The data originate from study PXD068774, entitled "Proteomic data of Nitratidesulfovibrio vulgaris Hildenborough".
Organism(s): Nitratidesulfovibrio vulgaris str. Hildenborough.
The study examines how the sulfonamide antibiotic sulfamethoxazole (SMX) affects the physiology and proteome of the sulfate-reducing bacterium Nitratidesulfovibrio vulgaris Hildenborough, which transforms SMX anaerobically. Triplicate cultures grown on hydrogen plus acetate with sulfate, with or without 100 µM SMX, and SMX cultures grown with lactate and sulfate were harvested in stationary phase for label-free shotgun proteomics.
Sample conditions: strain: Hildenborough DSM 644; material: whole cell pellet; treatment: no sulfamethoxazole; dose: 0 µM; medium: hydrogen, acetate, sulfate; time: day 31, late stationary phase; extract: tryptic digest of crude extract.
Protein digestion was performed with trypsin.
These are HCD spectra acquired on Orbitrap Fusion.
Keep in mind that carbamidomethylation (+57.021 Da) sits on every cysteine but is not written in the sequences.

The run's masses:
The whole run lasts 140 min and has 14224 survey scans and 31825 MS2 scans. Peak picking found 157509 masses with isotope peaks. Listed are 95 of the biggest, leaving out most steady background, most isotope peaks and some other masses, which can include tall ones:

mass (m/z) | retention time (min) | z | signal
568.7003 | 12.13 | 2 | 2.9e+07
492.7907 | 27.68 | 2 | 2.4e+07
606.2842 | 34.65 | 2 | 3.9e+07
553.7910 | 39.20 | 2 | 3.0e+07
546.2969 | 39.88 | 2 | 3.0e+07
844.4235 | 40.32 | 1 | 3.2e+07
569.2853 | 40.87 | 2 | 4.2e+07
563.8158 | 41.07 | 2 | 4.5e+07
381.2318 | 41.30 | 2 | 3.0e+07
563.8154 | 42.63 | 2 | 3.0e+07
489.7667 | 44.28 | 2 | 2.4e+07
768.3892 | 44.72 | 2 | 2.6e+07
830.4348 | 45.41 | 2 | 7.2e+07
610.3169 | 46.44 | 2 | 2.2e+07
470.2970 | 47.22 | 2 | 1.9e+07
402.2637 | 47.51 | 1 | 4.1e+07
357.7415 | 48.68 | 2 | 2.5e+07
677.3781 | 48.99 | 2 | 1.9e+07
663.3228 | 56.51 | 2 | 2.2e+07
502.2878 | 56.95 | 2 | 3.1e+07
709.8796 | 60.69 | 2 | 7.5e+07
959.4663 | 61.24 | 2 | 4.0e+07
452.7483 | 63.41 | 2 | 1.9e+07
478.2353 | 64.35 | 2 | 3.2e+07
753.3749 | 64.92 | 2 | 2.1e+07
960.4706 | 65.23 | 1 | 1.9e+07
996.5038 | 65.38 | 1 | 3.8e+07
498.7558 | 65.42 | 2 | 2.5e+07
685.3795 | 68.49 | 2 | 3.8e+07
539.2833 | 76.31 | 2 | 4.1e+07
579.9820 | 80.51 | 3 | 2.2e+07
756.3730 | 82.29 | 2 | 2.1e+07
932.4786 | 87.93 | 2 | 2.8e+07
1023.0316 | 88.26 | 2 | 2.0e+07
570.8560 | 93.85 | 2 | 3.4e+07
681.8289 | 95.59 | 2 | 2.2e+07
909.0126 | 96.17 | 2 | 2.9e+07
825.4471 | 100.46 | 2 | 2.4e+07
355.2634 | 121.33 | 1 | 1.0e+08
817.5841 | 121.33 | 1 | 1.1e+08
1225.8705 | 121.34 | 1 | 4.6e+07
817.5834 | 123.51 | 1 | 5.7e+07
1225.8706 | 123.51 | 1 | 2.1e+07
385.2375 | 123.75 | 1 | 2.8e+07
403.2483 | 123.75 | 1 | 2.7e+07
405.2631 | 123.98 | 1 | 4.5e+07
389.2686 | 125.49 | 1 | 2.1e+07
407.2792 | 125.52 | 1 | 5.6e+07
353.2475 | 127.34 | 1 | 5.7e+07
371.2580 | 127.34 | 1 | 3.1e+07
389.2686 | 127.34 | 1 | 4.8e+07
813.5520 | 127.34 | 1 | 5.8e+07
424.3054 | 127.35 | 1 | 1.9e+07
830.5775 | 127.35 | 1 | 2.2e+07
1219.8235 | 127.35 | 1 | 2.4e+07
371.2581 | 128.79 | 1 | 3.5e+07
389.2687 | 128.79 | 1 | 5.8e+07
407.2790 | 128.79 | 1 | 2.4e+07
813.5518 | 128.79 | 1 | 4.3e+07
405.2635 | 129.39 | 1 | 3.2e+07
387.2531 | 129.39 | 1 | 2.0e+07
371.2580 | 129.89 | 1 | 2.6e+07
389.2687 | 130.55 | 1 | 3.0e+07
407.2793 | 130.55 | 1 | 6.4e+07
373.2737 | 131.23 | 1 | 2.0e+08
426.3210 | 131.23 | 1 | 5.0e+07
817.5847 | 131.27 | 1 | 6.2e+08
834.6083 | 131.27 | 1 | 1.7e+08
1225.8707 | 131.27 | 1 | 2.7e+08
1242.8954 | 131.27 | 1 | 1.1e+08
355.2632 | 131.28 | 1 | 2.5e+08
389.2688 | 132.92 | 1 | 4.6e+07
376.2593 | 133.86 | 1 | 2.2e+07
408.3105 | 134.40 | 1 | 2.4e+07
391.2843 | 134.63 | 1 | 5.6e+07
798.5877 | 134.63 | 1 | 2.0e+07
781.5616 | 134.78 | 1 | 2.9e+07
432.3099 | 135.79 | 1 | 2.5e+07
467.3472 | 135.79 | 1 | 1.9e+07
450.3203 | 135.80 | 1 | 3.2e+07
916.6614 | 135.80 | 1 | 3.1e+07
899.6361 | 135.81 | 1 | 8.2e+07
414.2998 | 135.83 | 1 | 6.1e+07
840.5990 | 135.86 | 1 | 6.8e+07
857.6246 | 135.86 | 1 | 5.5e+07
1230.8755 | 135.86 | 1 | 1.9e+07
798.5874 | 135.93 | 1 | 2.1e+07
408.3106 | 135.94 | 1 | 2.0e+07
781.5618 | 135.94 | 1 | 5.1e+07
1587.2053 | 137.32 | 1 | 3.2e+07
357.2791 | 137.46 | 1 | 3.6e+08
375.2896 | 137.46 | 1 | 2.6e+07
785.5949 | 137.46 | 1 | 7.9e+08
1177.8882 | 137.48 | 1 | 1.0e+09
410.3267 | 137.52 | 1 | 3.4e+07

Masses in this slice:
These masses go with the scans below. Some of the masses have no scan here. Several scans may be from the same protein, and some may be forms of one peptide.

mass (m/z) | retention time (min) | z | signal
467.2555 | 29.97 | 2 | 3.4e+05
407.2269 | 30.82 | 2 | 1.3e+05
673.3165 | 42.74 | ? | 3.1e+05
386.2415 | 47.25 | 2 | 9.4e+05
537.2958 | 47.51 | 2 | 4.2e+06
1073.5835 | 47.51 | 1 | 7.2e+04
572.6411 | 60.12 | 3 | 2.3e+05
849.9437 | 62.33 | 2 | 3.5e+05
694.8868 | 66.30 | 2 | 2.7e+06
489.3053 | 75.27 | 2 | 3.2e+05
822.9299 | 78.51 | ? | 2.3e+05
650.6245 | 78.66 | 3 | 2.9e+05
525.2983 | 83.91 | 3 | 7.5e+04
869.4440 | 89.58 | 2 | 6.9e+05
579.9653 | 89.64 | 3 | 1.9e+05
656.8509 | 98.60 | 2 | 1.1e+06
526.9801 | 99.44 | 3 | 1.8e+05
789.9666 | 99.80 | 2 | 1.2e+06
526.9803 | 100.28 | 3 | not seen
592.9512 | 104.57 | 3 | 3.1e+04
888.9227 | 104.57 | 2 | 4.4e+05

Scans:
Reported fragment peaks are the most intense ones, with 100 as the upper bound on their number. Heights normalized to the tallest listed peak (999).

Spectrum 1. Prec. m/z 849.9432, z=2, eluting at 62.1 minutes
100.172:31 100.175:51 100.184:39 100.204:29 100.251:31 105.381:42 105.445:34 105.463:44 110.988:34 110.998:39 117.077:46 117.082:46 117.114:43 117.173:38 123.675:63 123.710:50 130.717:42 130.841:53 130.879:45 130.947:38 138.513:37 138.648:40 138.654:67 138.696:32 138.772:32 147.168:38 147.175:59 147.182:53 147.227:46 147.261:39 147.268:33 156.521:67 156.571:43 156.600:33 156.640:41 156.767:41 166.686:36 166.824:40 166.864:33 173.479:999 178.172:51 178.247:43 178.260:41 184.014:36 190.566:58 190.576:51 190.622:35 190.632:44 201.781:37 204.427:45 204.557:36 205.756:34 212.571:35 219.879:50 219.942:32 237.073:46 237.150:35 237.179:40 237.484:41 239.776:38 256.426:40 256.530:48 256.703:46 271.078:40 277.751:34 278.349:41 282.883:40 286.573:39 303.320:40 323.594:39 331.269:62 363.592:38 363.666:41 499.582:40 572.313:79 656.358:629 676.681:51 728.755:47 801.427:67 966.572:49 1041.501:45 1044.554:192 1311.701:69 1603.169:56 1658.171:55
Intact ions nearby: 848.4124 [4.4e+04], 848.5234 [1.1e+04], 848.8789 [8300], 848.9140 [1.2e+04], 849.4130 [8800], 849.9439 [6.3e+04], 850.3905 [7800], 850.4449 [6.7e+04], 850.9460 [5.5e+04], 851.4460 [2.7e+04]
Explained peaks:
801.43 y8
1044.55 y10
572.31 y11^2
1311.70 y13
656.36 y13^2
Putative peptide: [Gln->pyro-Glu]-QYIPAVDKGVQEAAAR (probable, 90%)

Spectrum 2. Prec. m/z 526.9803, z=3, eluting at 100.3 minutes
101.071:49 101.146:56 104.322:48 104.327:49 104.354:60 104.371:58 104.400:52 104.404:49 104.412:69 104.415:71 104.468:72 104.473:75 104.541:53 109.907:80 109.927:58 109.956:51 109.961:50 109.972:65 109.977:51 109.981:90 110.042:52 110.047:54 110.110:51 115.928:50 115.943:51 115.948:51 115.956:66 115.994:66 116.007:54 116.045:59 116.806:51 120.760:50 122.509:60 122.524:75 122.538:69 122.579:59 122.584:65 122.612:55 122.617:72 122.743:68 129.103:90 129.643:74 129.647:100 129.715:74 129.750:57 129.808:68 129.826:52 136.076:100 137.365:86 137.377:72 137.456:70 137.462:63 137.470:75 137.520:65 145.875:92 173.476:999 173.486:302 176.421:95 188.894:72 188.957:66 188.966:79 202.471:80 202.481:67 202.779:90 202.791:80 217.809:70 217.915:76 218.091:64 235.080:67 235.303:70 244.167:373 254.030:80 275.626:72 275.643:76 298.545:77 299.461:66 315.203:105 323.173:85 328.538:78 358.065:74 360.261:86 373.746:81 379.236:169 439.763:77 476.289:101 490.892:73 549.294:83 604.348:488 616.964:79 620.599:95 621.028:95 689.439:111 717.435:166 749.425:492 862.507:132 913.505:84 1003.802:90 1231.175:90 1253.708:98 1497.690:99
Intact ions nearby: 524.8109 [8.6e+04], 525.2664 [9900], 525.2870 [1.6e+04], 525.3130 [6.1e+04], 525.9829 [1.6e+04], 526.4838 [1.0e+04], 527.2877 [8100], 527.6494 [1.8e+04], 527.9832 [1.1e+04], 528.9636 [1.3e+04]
Explained peaks:
244.17 y2
315.20 y3
749.43 y7
862.51 y8
379.24 b4
476.29 b5
604.35 b6
717.44 b7
129.10 y1-H2O
689.44 a7
323.17 int. PPQ
101.07 immonium Q
136.08 immonium Y
Putative peptide: PALPPQLISYALAPK (confident, 99%)

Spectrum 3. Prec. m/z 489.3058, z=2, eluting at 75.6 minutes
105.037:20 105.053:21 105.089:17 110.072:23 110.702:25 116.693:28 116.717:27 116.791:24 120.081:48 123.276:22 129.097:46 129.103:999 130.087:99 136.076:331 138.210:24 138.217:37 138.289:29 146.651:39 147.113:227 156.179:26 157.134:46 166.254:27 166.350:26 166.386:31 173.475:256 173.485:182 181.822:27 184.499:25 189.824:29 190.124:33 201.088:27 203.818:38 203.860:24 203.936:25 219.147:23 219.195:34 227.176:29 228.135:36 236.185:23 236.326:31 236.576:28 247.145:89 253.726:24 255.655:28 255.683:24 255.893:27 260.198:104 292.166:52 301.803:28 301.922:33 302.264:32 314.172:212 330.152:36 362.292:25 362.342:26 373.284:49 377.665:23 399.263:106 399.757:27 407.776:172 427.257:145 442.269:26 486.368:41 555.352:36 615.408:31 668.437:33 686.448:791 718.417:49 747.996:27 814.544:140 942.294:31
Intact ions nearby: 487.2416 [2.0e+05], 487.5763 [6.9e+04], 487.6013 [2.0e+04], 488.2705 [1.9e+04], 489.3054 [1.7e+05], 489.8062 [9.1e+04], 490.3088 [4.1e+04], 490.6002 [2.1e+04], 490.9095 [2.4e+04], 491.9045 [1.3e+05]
Explained peaks:
147.11 y1
260.20 y2
373.28 y3
486.37 y4
615.41 y5
686.45 y6
814.54 y7
407.78 y7^2
292.17 b2
718.42 b6
129.10 y1-H2O
130.09 y1-NH3
668.44 y6-H2O
399.26 y7-NH3^2
314.17 int. AEI
427.26 int. AEIL
442.27 int. KAEI
136.08 immonium Y
Putative peptide: YKAEILLK (confident, 99%)

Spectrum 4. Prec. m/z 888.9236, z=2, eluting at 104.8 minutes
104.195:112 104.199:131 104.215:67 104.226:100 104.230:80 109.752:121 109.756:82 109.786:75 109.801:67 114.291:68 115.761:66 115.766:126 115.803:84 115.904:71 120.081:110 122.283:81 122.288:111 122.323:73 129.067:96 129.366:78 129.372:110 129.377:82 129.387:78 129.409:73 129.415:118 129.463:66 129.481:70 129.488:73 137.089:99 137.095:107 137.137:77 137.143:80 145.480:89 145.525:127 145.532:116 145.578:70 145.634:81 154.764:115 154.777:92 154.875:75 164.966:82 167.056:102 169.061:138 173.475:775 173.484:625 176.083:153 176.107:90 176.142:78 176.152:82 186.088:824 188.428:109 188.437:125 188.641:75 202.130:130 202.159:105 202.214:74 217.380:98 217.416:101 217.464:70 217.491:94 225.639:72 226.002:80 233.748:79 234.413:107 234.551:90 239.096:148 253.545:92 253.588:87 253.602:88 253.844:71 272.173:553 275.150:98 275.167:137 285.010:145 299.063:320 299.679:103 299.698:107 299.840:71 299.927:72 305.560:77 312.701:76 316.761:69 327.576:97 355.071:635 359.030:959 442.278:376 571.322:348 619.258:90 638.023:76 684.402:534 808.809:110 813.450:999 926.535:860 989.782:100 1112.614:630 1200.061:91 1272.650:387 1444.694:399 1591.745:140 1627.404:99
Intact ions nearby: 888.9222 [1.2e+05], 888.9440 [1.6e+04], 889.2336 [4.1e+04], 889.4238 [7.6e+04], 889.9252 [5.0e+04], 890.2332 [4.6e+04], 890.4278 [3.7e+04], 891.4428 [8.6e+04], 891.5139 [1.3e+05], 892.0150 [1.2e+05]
Explained peaks:
272.17 y2
442.28 y4
571.32 y5
684.40 y6
813.45 y7
926.54 y8
1112.61 y9
1272.65 y10
1444.69 y12
186.09 b2
169.06 b2-NH3
120.08 immonium F
Putative peptide: GQFGDCWIEIEGLPR (confident, 99%)

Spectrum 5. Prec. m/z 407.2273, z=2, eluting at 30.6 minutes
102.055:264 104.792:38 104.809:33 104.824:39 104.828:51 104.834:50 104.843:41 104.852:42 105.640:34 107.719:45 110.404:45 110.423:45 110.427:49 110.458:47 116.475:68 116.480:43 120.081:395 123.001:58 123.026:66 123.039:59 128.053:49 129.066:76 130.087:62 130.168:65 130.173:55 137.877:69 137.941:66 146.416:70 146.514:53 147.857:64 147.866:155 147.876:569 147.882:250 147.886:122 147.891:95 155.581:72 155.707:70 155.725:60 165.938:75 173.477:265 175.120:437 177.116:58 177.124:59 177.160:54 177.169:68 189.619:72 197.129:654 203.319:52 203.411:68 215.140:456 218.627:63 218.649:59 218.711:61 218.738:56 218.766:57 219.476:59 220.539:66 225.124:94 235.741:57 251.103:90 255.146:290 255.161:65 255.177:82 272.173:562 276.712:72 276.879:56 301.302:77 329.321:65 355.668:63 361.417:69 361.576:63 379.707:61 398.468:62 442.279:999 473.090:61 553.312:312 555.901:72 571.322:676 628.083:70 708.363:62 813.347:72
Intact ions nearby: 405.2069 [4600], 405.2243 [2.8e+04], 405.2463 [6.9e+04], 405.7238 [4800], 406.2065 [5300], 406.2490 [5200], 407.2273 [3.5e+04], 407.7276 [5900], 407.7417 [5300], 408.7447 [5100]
Explained peaks:
175.12 y1
272.17 y2
442.28 y4
571.32 y5
255.15 y2-NH3
553.31 y5-H2O
225.12 b2-H2O
102.06 a1
215.14 a2
Putative peptide: EIEGLPR (possible, 40%) / ELEGLPR (unlikely, 20%)

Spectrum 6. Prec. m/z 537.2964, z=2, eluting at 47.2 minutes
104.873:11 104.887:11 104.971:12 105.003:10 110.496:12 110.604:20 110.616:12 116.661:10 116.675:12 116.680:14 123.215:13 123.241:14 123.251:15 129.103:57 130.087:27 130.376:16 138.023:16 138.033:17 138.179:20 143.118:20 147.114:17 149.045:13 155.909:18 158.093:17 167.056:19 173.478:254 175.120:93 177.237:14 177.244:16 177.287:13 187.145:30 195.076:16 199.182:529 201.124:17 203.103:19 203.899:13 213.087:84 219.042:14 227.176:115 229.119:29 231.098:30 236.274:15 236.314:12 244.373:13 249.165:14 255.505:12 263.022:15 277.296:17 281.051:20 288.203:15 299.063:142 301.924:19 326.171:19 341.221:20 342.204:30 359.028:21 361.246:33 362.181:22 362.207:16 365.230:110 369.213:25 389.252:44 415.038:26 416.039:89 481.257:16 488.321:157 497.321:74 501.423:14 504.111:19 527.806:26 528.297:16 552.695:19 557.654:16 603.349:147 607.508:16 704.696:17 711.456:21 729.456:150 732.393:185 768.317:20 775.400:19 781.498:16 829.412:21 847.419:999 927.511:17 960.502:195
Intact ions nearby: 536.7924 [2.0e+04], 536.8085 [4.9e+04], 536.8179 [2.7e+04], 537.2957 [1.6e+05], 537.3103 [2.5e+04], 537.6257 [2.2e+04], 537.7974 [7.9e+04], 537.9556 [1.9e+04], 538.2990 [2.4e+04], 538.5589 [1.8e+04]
Explained peaks:
175.12 y1
288.20 y2
389.25 y3
488.32 y4
603.35 y5
732.39 y6
847.42 y7
960.50 y8
227.18 b2
342.20 b3
158.09 y1-NH3
829.41 y7-H2O
199.18 a2
528.30 precursor-H2O^2
201.12 int. VT
229.12 int. LD
Putative peptide: LLDEDVTLR (confident, 99%)

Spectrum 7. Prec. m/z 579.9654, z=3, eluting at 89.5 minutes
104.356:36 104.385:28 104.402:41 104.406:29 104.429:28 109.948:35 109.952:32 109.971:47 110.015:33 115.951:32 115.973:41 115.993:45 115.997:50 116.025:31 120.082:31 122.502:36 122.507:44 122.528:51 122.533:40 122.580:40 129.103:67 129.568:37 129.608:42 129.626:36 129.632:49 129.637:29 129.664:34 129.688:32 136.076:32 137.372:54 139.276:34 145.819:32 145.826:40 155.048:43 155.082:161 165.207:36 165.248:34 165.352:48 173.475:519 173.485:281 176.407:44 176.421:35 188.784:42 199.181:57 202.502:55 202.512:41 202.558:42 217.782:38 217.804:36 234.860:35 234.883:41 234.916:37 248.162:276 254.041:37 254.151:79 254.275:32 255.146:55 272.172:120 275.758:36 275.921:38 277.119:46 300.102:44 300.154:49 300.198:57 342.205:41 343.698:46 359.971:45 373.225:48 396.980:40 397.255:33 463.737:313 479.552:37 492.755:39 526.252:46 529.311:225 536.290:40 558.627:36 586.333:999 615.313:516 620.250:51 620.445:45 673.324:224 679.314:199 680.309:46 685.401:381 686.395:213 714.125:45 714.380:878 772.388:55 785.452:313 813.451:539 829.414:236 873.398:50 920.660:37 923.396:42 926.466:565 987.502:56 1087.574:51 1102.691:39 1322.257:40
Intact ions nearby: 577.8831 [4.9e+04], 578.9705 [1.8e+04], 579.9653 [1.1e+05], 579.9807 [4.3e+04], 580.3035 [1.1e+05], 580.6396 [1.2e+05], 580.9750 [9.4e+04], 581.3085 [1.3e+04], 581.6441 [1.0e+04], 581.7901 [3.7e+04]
Explained peaks:
272.17 y2
529.31 y5
586.33 y6
685.40 y7
255.15 y2-NH3
120.08 immonium F
136.08 immonium Y
Putative peptide: GTGYVFEDAIVGGSIPR (probable, 90%)
Probable second peptide in the scan: LRSEEVVPGVFYDTK/3 at m/z 580.31, with y2 248.16, y4 526.25, b5 615.31, y5 673.32, b6 714.38, y6 772.39, b7 813.45, y7 829.41, y8 926.47

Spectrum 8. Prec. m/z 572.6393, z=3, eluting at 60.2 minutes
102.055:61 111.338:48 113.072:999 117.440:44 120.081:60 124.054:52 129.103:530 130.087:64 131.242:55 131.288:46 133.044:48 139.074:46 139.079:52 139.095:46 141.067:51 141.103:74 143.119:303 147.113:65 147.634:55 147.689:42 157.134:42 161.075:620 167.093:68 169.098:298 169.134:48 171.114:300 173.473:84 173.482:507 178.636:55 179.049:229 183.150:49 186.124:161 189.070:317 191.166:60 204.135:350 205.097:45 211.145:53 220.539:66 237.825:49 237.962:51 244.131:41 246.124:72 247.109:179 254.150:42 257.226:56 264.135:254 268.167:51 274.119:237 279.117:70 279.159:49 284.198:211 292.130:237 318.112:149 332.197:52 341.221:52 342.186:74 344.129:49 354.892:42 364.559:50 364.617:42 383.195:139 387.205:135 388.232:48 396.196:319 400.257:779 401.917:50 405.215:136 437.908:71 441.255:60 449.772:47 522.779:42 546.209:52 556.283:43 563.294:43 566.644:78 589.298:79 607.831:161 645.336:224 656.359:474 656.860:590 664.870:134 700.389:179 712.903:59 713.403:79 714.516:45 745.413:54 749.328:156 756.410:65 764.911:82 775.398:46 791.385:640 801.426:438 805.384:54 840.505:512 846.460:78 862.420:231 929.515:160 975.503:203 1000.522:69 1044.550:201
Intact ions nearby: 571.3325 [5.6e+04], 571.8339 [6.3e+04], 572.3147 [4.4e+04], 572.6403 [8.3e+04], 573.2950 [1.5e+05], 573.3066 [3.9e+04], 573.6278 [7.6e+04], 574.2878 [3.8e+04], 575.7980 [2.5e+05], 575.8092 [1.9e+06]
Against scan 1, the neutral mass is about 17.02 Da heavier. Recurring here: that scan's y8, y10 and y13^2.
Explained peaks:
388.23 y4
645.34 y6
801.43 y8
929.52 y9
1044.55 y10
522.78 y10^2
607.83 y12^2
656.36 y13^2
437.91 y13^3
712.90 y14^2
292.13 b2
405.22 b3
274.12 b2-H2O
387.21 b3-H2O
556.28 b5-NH3
264.14 a2
566.64 precursor-H2O^3
102.06 immonium E
656.86 y13^2 iso1
713.40 y14^2 iso1
Putative peptide: QYIPAVDKGVQEAAAR (confident, 99%)

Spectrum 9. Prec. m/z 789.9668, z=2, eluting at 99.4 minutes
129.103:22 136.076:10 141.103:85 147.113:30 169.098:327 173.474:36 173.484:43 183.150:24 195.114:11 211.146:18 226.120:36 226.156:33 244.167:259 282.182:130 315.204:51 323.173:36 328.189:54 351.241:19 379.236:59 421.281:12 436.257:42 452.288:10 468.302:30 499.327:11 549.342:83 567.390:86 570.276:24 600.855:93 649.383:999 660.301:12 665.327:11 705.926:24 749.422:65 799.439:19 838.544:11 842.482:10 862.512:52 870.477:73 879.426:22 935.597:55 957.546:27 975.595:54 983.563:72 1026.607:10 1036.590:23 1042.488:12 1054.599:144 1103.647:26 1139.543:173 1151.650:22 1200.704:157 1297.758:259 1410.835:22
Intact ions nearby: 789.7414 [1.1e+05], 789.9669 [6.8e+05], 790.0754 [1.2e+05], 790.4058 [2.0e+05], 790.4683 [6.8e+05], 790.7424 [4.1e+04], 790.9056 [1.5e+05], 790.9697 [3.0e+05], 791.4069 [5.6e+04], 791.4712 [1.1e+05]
Same neutral mass as scan 2, in a different charge state. Shared peaks include scan 2's b4, y2, y3, y7 and y8.
Explained peaks:
147.11 y1
244.17 y2
315.20 y3
499.33 y5
749.42 y7
862.51 y8
975.60 y9
1103.65 y10
1200.70 y11
600.86 y11^2
1297.76 y12
649.38 y12^2
1410.84 y13
705.93 y13^2
169.10 b2
282.18 b3
379.24 b4
1151.65 b11
129.10 y1-H2O
226.16 y2-H2O
141.10 a2
351.24 a4
183.15 int. LP-CO
195.11 int. PP
211.15 int. LP
226.12 int. PQ
323.17 int. PPQ
436.26 int. LPPQ
452.29 int. PQLI
549.34 int. PPQLI
136.08 immonium Y
Putative peptide: PALPPQLISYALAPK (confident, 99%)

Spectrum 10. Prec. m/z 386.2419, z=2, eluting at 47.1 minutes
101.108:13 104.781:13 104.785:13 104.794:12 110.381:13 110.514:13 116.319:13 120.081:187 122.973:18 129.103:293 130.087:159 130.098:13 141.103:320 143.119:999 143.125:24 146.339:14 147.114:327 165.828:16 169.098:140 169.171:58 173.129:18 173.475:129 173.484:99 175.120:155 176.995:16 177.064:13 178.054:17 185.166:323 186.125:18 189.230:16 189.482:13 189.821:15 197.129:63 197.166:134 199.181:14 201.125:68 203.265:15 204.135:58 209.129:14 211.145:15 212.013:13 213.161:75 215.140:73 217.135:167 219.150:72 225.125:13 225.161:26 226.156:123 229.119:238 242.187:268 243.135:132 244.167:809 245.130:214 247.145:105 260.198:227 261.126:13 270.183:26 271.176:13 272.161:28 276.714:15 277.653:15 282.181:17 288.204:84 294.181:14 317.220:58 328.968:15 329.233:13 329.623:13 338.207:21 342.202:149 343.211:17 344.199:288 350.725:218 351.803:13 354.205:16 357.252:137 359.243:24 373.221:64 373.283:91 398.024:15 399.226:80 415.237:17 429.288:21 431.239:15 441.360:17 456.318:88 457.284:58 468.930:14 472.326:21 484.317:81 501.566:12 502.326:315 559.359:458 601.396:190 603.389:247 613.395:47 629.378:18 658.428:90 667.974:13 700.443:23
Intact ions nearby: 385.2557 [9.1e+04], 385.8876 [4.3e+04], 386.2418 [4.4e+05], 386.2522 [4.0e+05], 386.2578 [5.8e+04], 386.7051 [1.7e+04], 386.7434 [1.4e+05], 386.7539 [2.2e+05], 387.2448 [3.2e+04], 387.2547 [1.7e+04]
Explained peaks:
147.11 y1
244.17 y2
357.25 y3
456.32 y4
603.39 y5
700.44 y6
350.73 y6^2
169.10 b2
415.24 b4
129.10 y1-H2O
130.09 y1-NH3
226.16 y2-H2O
141.10 a2
344.20 int. PFV
457.28 int. PFVL
101.11 immonium K
120.08 immonium F
Putative peptide: APFVLPK (confident, 99%)

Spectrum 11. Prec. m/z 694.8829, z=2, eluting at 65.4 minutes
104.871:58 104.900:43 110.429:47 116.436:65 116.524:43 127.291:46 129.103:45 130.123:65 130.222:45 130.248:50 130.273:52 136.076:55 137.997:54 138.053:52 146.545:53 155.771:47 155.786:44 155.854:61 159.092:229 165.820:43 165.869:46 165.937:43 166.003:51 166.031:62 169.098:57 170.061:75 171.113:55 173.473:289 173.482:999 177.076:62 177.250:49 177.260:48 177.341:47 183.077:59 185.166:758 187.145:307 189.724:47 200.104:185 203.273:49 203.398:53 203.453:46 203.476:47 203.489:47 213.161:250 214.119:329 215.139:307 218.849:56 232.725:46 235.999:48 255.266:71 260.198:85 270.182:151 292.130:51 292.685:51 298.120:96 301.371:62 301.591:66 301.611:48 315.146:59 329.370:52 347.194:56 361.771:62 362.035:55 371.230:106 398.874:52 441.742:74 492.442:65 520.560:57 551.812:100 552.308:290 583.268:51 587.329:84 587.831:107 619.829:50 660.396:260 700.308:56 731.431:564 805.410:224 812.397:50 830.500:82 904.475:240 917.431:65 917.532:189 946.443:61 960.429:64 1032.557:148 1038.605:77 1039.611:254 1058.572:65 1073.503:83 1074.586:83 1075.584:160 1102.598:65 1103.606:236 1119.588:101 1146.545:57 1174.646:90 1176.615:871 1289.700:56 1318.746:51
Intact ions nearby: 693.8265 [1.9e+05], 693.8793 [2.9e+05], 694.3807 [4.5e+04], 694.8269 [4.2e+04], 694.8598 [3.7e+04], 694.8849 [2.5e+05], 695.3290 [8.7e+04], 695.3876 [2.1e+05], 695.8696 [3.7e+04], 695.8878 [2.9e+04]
Explained peaks:
260.20 y2
660.40 y6
731.43 y7
830.50 y8
917.53 y9
1032.56 y10
1119.59 y11
1176.62 y12
1289.70 y13
213.16 b2
270.18 b3
129.10 y1-H2O
371.23 y3-H2O
185.17 a2
Putative peptide: VLGSDSVAGLTEIK (confident, 99%)

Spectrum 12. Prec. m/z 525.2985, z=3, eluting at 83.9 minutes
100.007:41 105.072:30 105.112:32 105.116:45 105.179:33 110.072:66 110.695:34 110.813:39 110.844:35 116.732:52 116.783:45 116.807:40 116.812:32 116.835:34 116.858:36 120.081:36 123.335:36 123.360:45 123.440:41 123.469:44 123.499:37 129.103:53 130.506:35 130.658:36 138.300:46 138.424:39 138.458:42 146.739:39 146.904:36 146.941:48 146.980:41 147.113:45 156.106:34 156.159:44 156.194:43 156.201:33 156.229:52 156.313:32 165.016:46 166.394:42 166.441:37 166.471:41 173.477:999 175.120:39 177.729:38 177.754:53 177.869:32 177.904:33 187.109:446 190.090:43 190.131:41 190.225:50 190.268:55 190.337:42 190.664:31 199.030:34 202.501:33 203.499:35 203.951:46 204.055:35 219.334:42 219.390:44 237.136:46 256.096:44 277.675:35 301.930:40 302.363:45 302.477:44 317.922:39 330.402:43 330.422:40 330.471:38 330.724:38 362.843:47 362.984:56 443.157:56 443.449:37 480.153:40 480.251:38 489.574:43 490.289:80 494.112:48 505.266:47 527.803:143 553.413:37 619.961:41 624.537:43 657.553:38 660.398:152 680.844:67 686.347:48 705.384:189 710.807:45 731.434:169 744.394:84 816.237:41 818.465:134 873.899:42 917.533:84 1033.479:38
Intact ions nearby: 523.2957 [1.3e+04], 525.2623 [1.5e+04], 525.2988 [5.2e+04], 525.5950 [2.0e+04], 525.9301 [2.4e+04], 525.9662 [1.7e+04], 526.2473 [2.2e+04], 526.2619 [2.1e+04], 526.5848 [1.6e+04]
Relative to scan 11, this peptide measures about 185.12 Da heavier. Shared peaks include that scan's y6, y7 and y9.
Explained peaks:
147.11 y1
490.29 y4
660.40 y6
731.43 y7
917.53 y9
744.39 b8
129.10 y1-H2O
237.14 y4-NH3^2
705.38 b15-H2O^2
Putative peptide: GKVLGSDSVAGLTEIK (probable, 90%)

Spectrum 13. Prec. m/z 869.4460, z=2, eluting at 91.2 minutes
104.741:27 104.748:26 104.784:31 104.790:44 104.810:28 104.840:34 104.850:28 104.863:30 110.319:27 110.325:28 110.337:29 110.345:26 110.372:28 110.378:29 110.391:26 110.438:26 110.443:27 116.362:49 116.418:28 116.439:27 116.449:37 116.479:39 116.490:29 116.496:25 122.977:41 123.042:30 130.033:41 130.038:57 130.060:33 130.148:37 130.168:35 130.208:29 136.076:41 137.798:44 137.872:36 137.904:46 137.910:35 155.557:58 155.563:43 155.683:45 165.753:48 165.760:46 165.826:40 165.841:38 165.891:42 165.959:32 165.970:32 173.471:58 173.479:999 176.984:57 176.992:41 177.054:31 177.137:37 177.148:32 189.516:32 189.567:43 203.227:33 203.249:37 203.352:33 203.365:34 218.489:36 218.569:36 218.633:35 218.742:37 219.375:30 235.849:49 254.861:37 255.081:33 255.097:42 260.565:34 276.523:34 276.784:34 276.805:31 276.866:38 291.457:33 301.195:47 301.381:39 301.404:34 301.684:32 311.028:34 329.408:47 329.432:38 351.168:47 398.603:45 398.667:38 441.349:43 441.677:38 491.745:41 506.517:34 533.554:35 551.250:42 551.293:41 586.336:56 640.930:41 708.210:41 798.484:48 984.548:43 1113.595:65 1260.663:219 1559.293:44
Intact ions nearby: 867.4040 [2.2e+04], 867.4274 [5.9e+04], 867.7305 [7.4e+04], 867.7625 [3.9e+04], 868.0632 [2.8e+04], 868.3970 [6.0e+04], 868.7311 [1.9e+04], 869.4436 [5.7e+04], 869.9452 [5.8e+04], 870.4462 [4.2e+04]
Explained peaks:
586.34 y6
798.48 y8
984.55 y10
1113.60 y11
1260.66 y12
136.08 immonium Y
Putative peptide: GTGYVFEDAIVGGSIPR (probable, 90%)

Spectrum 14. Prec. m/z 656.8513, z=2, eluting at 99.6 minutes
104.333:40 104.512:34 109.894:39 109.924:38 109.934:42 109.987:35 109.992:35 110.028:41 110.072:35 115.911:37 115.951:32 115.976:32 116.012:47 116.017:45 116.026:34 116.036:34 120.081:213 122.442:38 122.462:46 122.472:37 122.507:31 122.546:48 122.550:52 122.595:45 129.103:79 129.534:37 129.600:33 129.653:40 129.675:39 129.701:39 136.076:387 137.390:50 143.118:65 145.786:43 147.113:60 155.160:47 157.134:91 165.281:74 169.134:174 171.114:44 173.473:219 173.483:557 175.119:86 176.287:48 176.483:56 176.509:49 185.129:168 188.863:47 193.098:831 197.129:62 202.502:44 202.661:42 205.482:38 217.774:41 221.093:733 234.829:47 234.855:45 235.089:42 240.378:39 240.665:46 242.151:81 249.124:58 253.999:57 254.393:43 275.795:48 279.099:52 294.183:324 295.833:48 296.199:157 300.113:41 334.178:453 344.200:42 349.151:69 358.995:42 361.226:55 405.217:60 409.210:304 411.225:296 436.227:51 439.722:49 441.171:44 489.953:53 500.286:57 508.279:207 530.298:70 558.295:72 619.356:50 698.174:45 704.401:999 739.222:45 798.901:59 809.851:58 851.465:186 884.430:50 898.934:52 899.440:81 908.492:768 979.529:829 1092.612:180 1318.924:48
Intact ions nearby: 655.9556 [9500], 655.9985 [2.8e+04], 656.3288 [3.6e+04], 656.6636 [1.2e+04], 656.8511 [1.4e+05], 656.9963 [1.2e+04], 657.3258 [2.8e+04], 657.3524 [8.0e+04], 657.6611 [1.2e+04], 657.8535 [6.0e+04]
Explained peaks:
147.11 y1
294.18 y2
409.21 y3
508.28 y4
704.40 y6
851.47 y7
908.49 y8
979.53 y9
1092.61 y10
221.09 b2
334.18 b3
405.22 b4
129.10 y1-H2O
193.10 a2
157.13 int. LA-CO
169.13 int. PV-CO
185.13 int. LA
197.13 int. PV
242.15 int. LAG
296.20 int. PVV
344.20 int. FPV
411.23 int. PVVD
558.30 int. PVVDF
120.08 immonium F
136.08 immonium Y
Putative peptide: GYLAGFPVVDFK (confident, 99%)

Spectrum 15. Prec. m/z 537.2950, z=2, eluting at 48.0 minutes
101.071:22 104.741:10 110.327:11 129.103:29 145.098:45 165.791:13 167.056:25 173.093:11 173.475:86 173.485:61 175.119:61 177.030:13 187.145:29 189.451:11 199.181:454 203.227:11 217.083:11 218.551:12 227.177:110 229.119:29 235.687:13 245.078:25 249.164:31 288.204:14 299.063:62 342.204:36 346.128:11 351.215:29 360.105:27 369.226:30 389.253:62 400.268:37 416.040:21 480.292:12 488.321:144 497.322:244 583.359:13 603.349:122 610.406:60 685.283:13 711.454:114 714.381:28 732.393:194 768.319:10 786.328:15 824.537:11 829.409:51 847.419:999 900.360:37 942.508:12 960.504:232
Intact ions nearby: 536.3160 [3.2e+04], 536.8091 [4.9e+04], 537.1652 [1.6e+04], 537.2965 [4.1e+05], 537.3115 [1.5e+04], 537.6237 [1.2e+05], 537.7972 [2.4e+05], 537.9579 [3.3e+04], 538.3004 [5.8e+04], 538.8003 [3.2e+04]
Same precursor as scan 6. Shared peaks include scan 6's y1, y2, y3, y4, y5, y6, y7 and y8.
Explained peaks:
175.12 y1
288.20 y2
389.25 y3
488.32 y4
603.35 y5
732.39 y6
847.42 y7
960.50 y8
227.18 b2
342.20 b3
714.38 y6-H2O
829.41 y7-H2O
199.18 a2
217.08 int. DE-CO
229.12 int. LD
245.08 int. DE
360.11 int. DED
Putative peptide: LLDEDVTLR (confident, 99%)
Probable second peptide in the scan: NPQTDETITLPPRK/3 at m/z 537.29, with y3 400.27, y4 497.32, y5 610.41, b6 685.28, y6 711.45, b7 786.33, y7 824.54

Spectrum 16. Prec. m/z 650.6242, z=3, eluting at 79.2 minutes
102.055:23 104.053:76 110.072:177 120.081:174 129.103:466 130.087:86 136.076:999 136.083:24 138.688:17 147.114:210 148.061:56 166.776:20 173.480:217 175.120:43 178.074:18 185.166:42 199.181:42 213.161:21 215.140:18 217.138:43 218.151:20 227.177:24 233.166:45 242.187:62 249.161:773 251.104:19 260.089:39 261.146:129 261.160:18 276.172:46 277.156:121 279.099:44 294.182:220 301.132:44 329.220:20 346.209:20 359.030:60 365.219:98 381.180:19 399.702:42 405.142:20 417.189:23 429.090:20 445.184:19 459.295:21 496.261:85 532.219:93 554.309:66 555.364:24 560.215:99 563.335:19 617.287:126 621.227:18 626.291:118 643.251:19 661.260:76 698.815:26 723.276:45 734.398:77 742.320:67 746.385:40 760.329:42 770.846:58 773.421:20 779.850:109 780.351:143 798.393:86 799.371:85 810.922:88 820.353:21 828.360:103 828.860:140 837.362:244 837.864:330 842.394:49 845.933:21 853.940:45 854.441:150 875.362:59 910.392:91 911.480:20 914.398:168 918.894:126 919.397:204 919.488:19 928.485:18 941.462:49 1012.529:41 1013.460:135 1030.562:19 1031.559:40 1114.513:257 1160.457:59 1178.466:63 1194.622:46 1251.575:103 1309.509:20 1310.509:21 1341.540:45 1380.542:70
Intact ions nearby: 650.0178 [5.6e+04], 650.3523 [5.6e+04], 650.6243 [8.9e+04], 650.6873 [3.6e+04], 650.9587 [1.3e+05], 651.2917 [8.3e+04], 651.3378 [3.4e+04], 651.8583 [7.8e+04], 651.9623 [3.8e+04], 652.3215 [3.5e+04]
Explained peaks:
147.11 y1
294.18 y2
365.22 y3
496.26 y4
799.37 y7
914.40 y8
1013.46 y9
1114.51 y10
1251.58 y11
626.29 y11^2
779.85 y14^2
837.36 y15^2
918.89 y16^2
277.16 b2
129.10 y1-H2O
130.09 y1-NH3
276.17 y2-H2O
617.29 y11-H2O^2
698.82 y12-H2O^2
770.85 y14-H2O^2
828.36 y15-H2O^2
919.40 b8-H2O
249.16 a2
251.10 int. SY
260.09 int. DGS
279.10 int. YD
301.13 int. YH
445.18 int. GSYH
102.06 immonium E
104.05 immonium M
110.07 immonium H
120.08 immonium F
136.08 immonium Y
780.35 y14^2 iso1
828.86 y15-H2O^2 iso1
837.86 y15^2 iso1
Putative peptide: LYDGSYHTVDSSEMAFK (confident, 99%)
Probable second peptide in the scan: IKSPSEIYKEGQEIQAK/3 at m/z 650.02, with y2 218.15, b2 242.19, b3 329.22, y3 346.21, y4 459.30, y7 773.42, y9 1030.56

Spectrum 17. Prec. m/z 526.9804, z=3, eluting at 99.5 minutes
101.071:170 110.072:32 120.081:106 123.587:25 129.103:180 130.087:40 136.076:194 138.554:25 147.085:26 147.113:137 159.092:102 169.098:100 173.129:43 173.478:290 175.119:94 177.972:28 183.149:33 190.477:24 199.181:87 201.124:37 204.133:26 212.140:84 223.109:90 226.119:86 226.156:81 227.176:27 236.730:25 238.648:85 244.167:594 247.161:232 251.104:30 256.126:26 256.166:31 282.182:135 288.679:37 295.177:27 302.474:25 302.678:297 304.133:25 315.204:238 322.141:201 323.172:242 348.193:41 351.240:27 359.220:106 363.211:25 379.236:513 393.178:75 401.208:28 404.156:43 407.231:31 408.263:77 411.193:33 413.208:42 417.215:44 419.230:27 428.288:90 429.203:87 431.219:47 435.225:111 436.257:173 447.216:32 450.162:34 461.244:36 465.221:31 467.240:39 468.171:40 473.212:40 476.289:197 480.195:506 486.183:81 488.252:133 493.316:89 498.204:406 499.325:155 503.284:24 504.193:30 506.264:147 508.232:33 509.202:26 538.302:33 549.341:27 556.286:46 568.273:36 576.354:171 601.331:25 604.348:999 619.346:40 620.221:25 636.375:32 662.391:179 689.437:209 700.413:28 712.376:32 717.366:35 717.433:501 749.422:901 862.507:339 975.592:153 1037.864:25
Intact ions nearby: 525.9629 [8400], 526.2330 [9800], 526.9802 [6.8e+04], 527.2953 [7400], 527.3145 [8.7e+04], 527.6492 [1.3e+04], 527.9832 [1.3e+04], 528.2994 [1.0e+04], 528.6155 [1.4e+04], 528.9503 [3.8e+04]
Same precursor as scan 2. The peaks in common include scan 2's b4, b5, b6, b7, y2, y3, y7 and y8.
Explained peaks:
147.11 y1
244.17 y2
315.20 y3
428.29 y4
499.33 y5
662.39 y6
749.42 y7
862.51 y8
975.59 y9
169.10 b2
282.18 b3
379.24 b4
476.29 b5
604.35 b6
717.43 b7
129.10 y1-H2O
130.09 y1-NH3
226.16 y2-H2O
700.41 b7-NH3
351.24 a4
576.35 a6
689.44 a7
173.13 int. IS-CO
199.18 int. LI-CO
201.12 int. IS
223.11 int. SY-CO
226.12 int. PQ
227.18 int. LI
251.10 int. SY
256.17 int. ALA
304.13 int. SYA-H2O
322.14 int. SYA
323.17 int. PPQ
348.19 int. YAL
419.23 int. YALA
435.23 int. ISYA
436.26 int. LPPQ
549.34 int. PPQLI
636.38 int. PPQLIS
101.07 immonium Q
136.08 immonium Y
Putative peptide: PALPPQLISYALAPK (confident, 99%)

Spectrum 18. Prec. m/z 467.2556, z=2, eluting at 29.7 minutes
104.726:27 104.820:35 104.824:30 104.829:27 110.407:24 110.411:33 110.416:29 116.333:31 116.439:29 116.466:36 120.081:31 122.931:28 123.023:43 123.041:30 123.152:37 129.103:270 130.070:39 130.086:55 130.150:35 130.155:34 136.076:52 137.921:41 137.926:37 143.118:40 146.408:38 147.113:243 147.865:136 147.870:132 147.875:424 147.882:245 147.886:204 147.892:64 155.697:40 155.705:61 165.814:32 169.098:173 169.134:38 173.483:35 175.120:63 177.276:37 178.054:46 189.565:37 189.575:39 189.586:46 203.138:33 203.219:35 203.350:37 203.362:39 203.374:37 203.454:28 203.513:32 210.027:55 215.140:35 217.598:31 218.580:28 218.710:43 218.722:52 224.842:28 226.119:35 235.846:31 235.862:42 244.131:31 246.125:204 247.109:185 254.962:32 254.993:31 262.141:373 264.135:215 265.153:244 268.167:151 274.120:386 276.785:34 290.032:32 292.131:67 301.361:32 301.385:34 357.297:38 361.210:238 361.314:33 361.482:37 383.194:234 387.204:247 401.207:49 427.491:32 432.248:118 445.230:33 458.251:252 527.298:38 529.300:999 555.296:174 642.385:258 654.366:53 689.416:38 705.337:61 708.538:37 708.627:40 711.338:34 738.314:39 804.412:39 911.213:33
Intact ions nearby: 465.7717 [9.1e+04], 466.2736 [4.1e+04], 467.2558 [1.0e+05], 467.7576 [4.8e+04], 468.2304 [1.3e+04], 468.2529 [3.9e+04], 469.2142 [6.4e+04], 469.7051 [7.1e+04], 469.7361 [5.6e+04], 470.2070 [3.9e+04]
Against scan 8, this peptide measures about 782.40 Da lighter. Recurring here: that scan's b2. Shifted by that mass, divided by the ion's charge: scan 8's y9 to 147.11 (y1 here), y13^2 to 265.15 (y5^2 here).
Explained peaks:
147.11 y1
262.14 y2
361.21 y3
432.25 y4
529.30 y5
265.15 y5^2
642.39 y6
292.13 b2
129.10 y1-H2O
130.09 y1-NH3
244.13 y2-H2O
274.12 b2-H2O
387.20 b3-H2O
555.30 b5-H2O
654.37 b6-H2O
264.14 a2
458.25 precursor-H2O^2
169.10 int. PA
268.17 int. PAV
383.19 int. PAVD
136.08 immonium Y
Putative peptide: QYIPAVDK (confident, 99%)

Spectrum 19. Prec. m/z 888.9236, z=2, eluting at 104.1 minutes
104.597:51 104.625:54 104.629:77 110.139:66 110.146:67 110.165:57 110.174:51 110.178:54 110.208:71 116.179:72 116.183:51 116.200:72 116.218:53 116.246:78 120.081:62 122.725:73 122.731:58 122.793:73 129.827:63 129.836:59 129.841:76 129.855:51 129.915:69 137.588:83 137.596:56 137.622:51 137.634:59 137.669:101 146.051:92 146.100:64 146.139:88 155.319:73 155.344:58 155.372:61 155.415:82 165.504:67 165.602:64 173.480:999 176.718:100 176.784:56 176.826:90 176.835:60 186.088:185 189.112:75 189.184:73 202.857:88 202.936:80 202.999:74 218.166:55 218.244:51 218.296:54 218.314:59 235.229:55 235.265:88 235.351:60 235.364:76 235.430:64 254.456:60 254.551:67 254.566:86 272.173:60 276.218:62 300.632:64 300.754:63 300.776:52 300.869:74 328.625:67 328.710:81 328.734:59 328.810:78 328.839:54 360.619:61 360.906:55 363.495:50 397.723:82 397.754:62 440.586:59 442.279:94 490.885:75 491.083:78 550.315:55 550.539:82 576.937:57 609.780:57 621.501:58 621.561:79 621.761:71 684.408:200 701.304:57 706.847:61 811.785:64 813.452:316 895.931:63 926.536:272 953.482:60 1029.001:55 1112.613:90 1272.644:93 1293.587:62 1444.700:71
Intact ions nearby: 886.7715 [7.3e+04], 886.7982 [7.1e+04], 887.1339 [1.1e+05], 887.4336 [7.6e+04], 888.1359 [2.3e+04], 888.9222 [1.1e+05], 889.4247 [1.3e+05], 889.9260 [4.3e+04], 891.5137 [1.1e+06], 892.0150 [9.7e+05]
Same precursor as scan 4. The peaks in common include that scan's y2, y4, y6, y7, y8, y9, y10 and y12.
Explained peaks:
272.17 y2
442.28 y4
684.41 y6
813.45 y7
926.54 y8
1112.61 y9
1272.64 y10
1444.70 y12
186.09 b2
120.08 immonium F
Putative peptide: GQFGDCWIEIEGLPR (confident, 99%)

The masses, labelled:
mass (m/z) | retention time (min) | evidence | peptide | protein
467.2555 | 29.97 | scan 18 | QYIPAVDK | Elongation factor G (Q72DP8)
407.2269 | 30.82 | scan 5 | EIEGLPR (only a guess) | Elongation factor G (Q72DP8), if the peptide is right
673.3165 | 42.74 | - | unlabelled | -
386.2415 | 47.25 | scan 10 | APFVLPK | Elongation factor G (Q72DP8)
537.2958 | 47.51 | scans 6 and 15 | LLDEDVTLR | Elongation factor G (Q72DP8)
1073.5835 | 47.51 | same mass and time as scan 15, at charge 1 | LLDEDVTLR | Elongation factor G (Q72DP8)
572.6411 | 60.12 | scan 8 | QYIPAVDKGVQEAAAR | Elongation factor G (Q72DP8)
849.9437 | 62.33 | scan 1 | [Gln->pyro-Glu]-QYIPAVDKGVQEAAAR | Elongation factor G (Q72DP8)
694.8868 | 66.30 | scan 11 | VLGSDSVAGLTEIK | Elongation factor G (Q72DP8)
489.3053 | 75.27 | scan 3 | YKAEILLK | Elongation factor G (Q72DP8)
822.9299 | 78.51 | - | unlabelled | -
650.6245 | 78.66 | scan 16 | LYDGSYHTVDSSEMAFK | Elongation factor G (Q72DP8)
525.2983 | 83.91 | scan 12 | GKVLGSDSVAGLTEIK | Elongation factor G (Q72DP8)
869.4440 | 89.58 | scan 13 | GTGYVFEDAIVGGSIPR | Elongation factor G (Q72DP8)
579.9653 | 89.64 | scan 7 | GTGYVFEDAIVGGSIPR | Elongation factor G (Q72DP8)
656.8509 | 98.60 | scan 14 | GYLAGFPVVDFK | Elongation factor G (Q72DP8)
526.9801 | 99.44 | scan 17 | PALPPQLISYALAPK | Elongation factor G (Q72DP8)
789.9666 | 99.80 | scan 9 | PALPPQLISYALAPK | Elongation factor G (Q72DP8)
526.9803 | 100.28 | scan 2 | PALPPQLISYALAPK | Elongation factor G (Q72DP8)
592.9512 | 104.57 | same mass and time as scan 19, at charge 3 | GQFGDCWIEIEGLPR | Elongation factor G (Q72DP8)
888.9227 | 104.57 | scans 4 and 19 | GQFGDCWIEIEGLPR | Elongation factor G (Q72DP8)

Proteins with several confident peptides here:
- Scans 1, 2, 3, 4, 6, 7, 8, 9, 10, 11, 12, 13, 14, 15, 16, 17, 18 and 19: 12 peptides of Elongation factor G (DVU_0881, Q72DP8). These scans cover residues 385-406, 421-429, 460-467, 495-554, 557-573 and 619-634 of its 688 residues. Scan 5 may belong here too.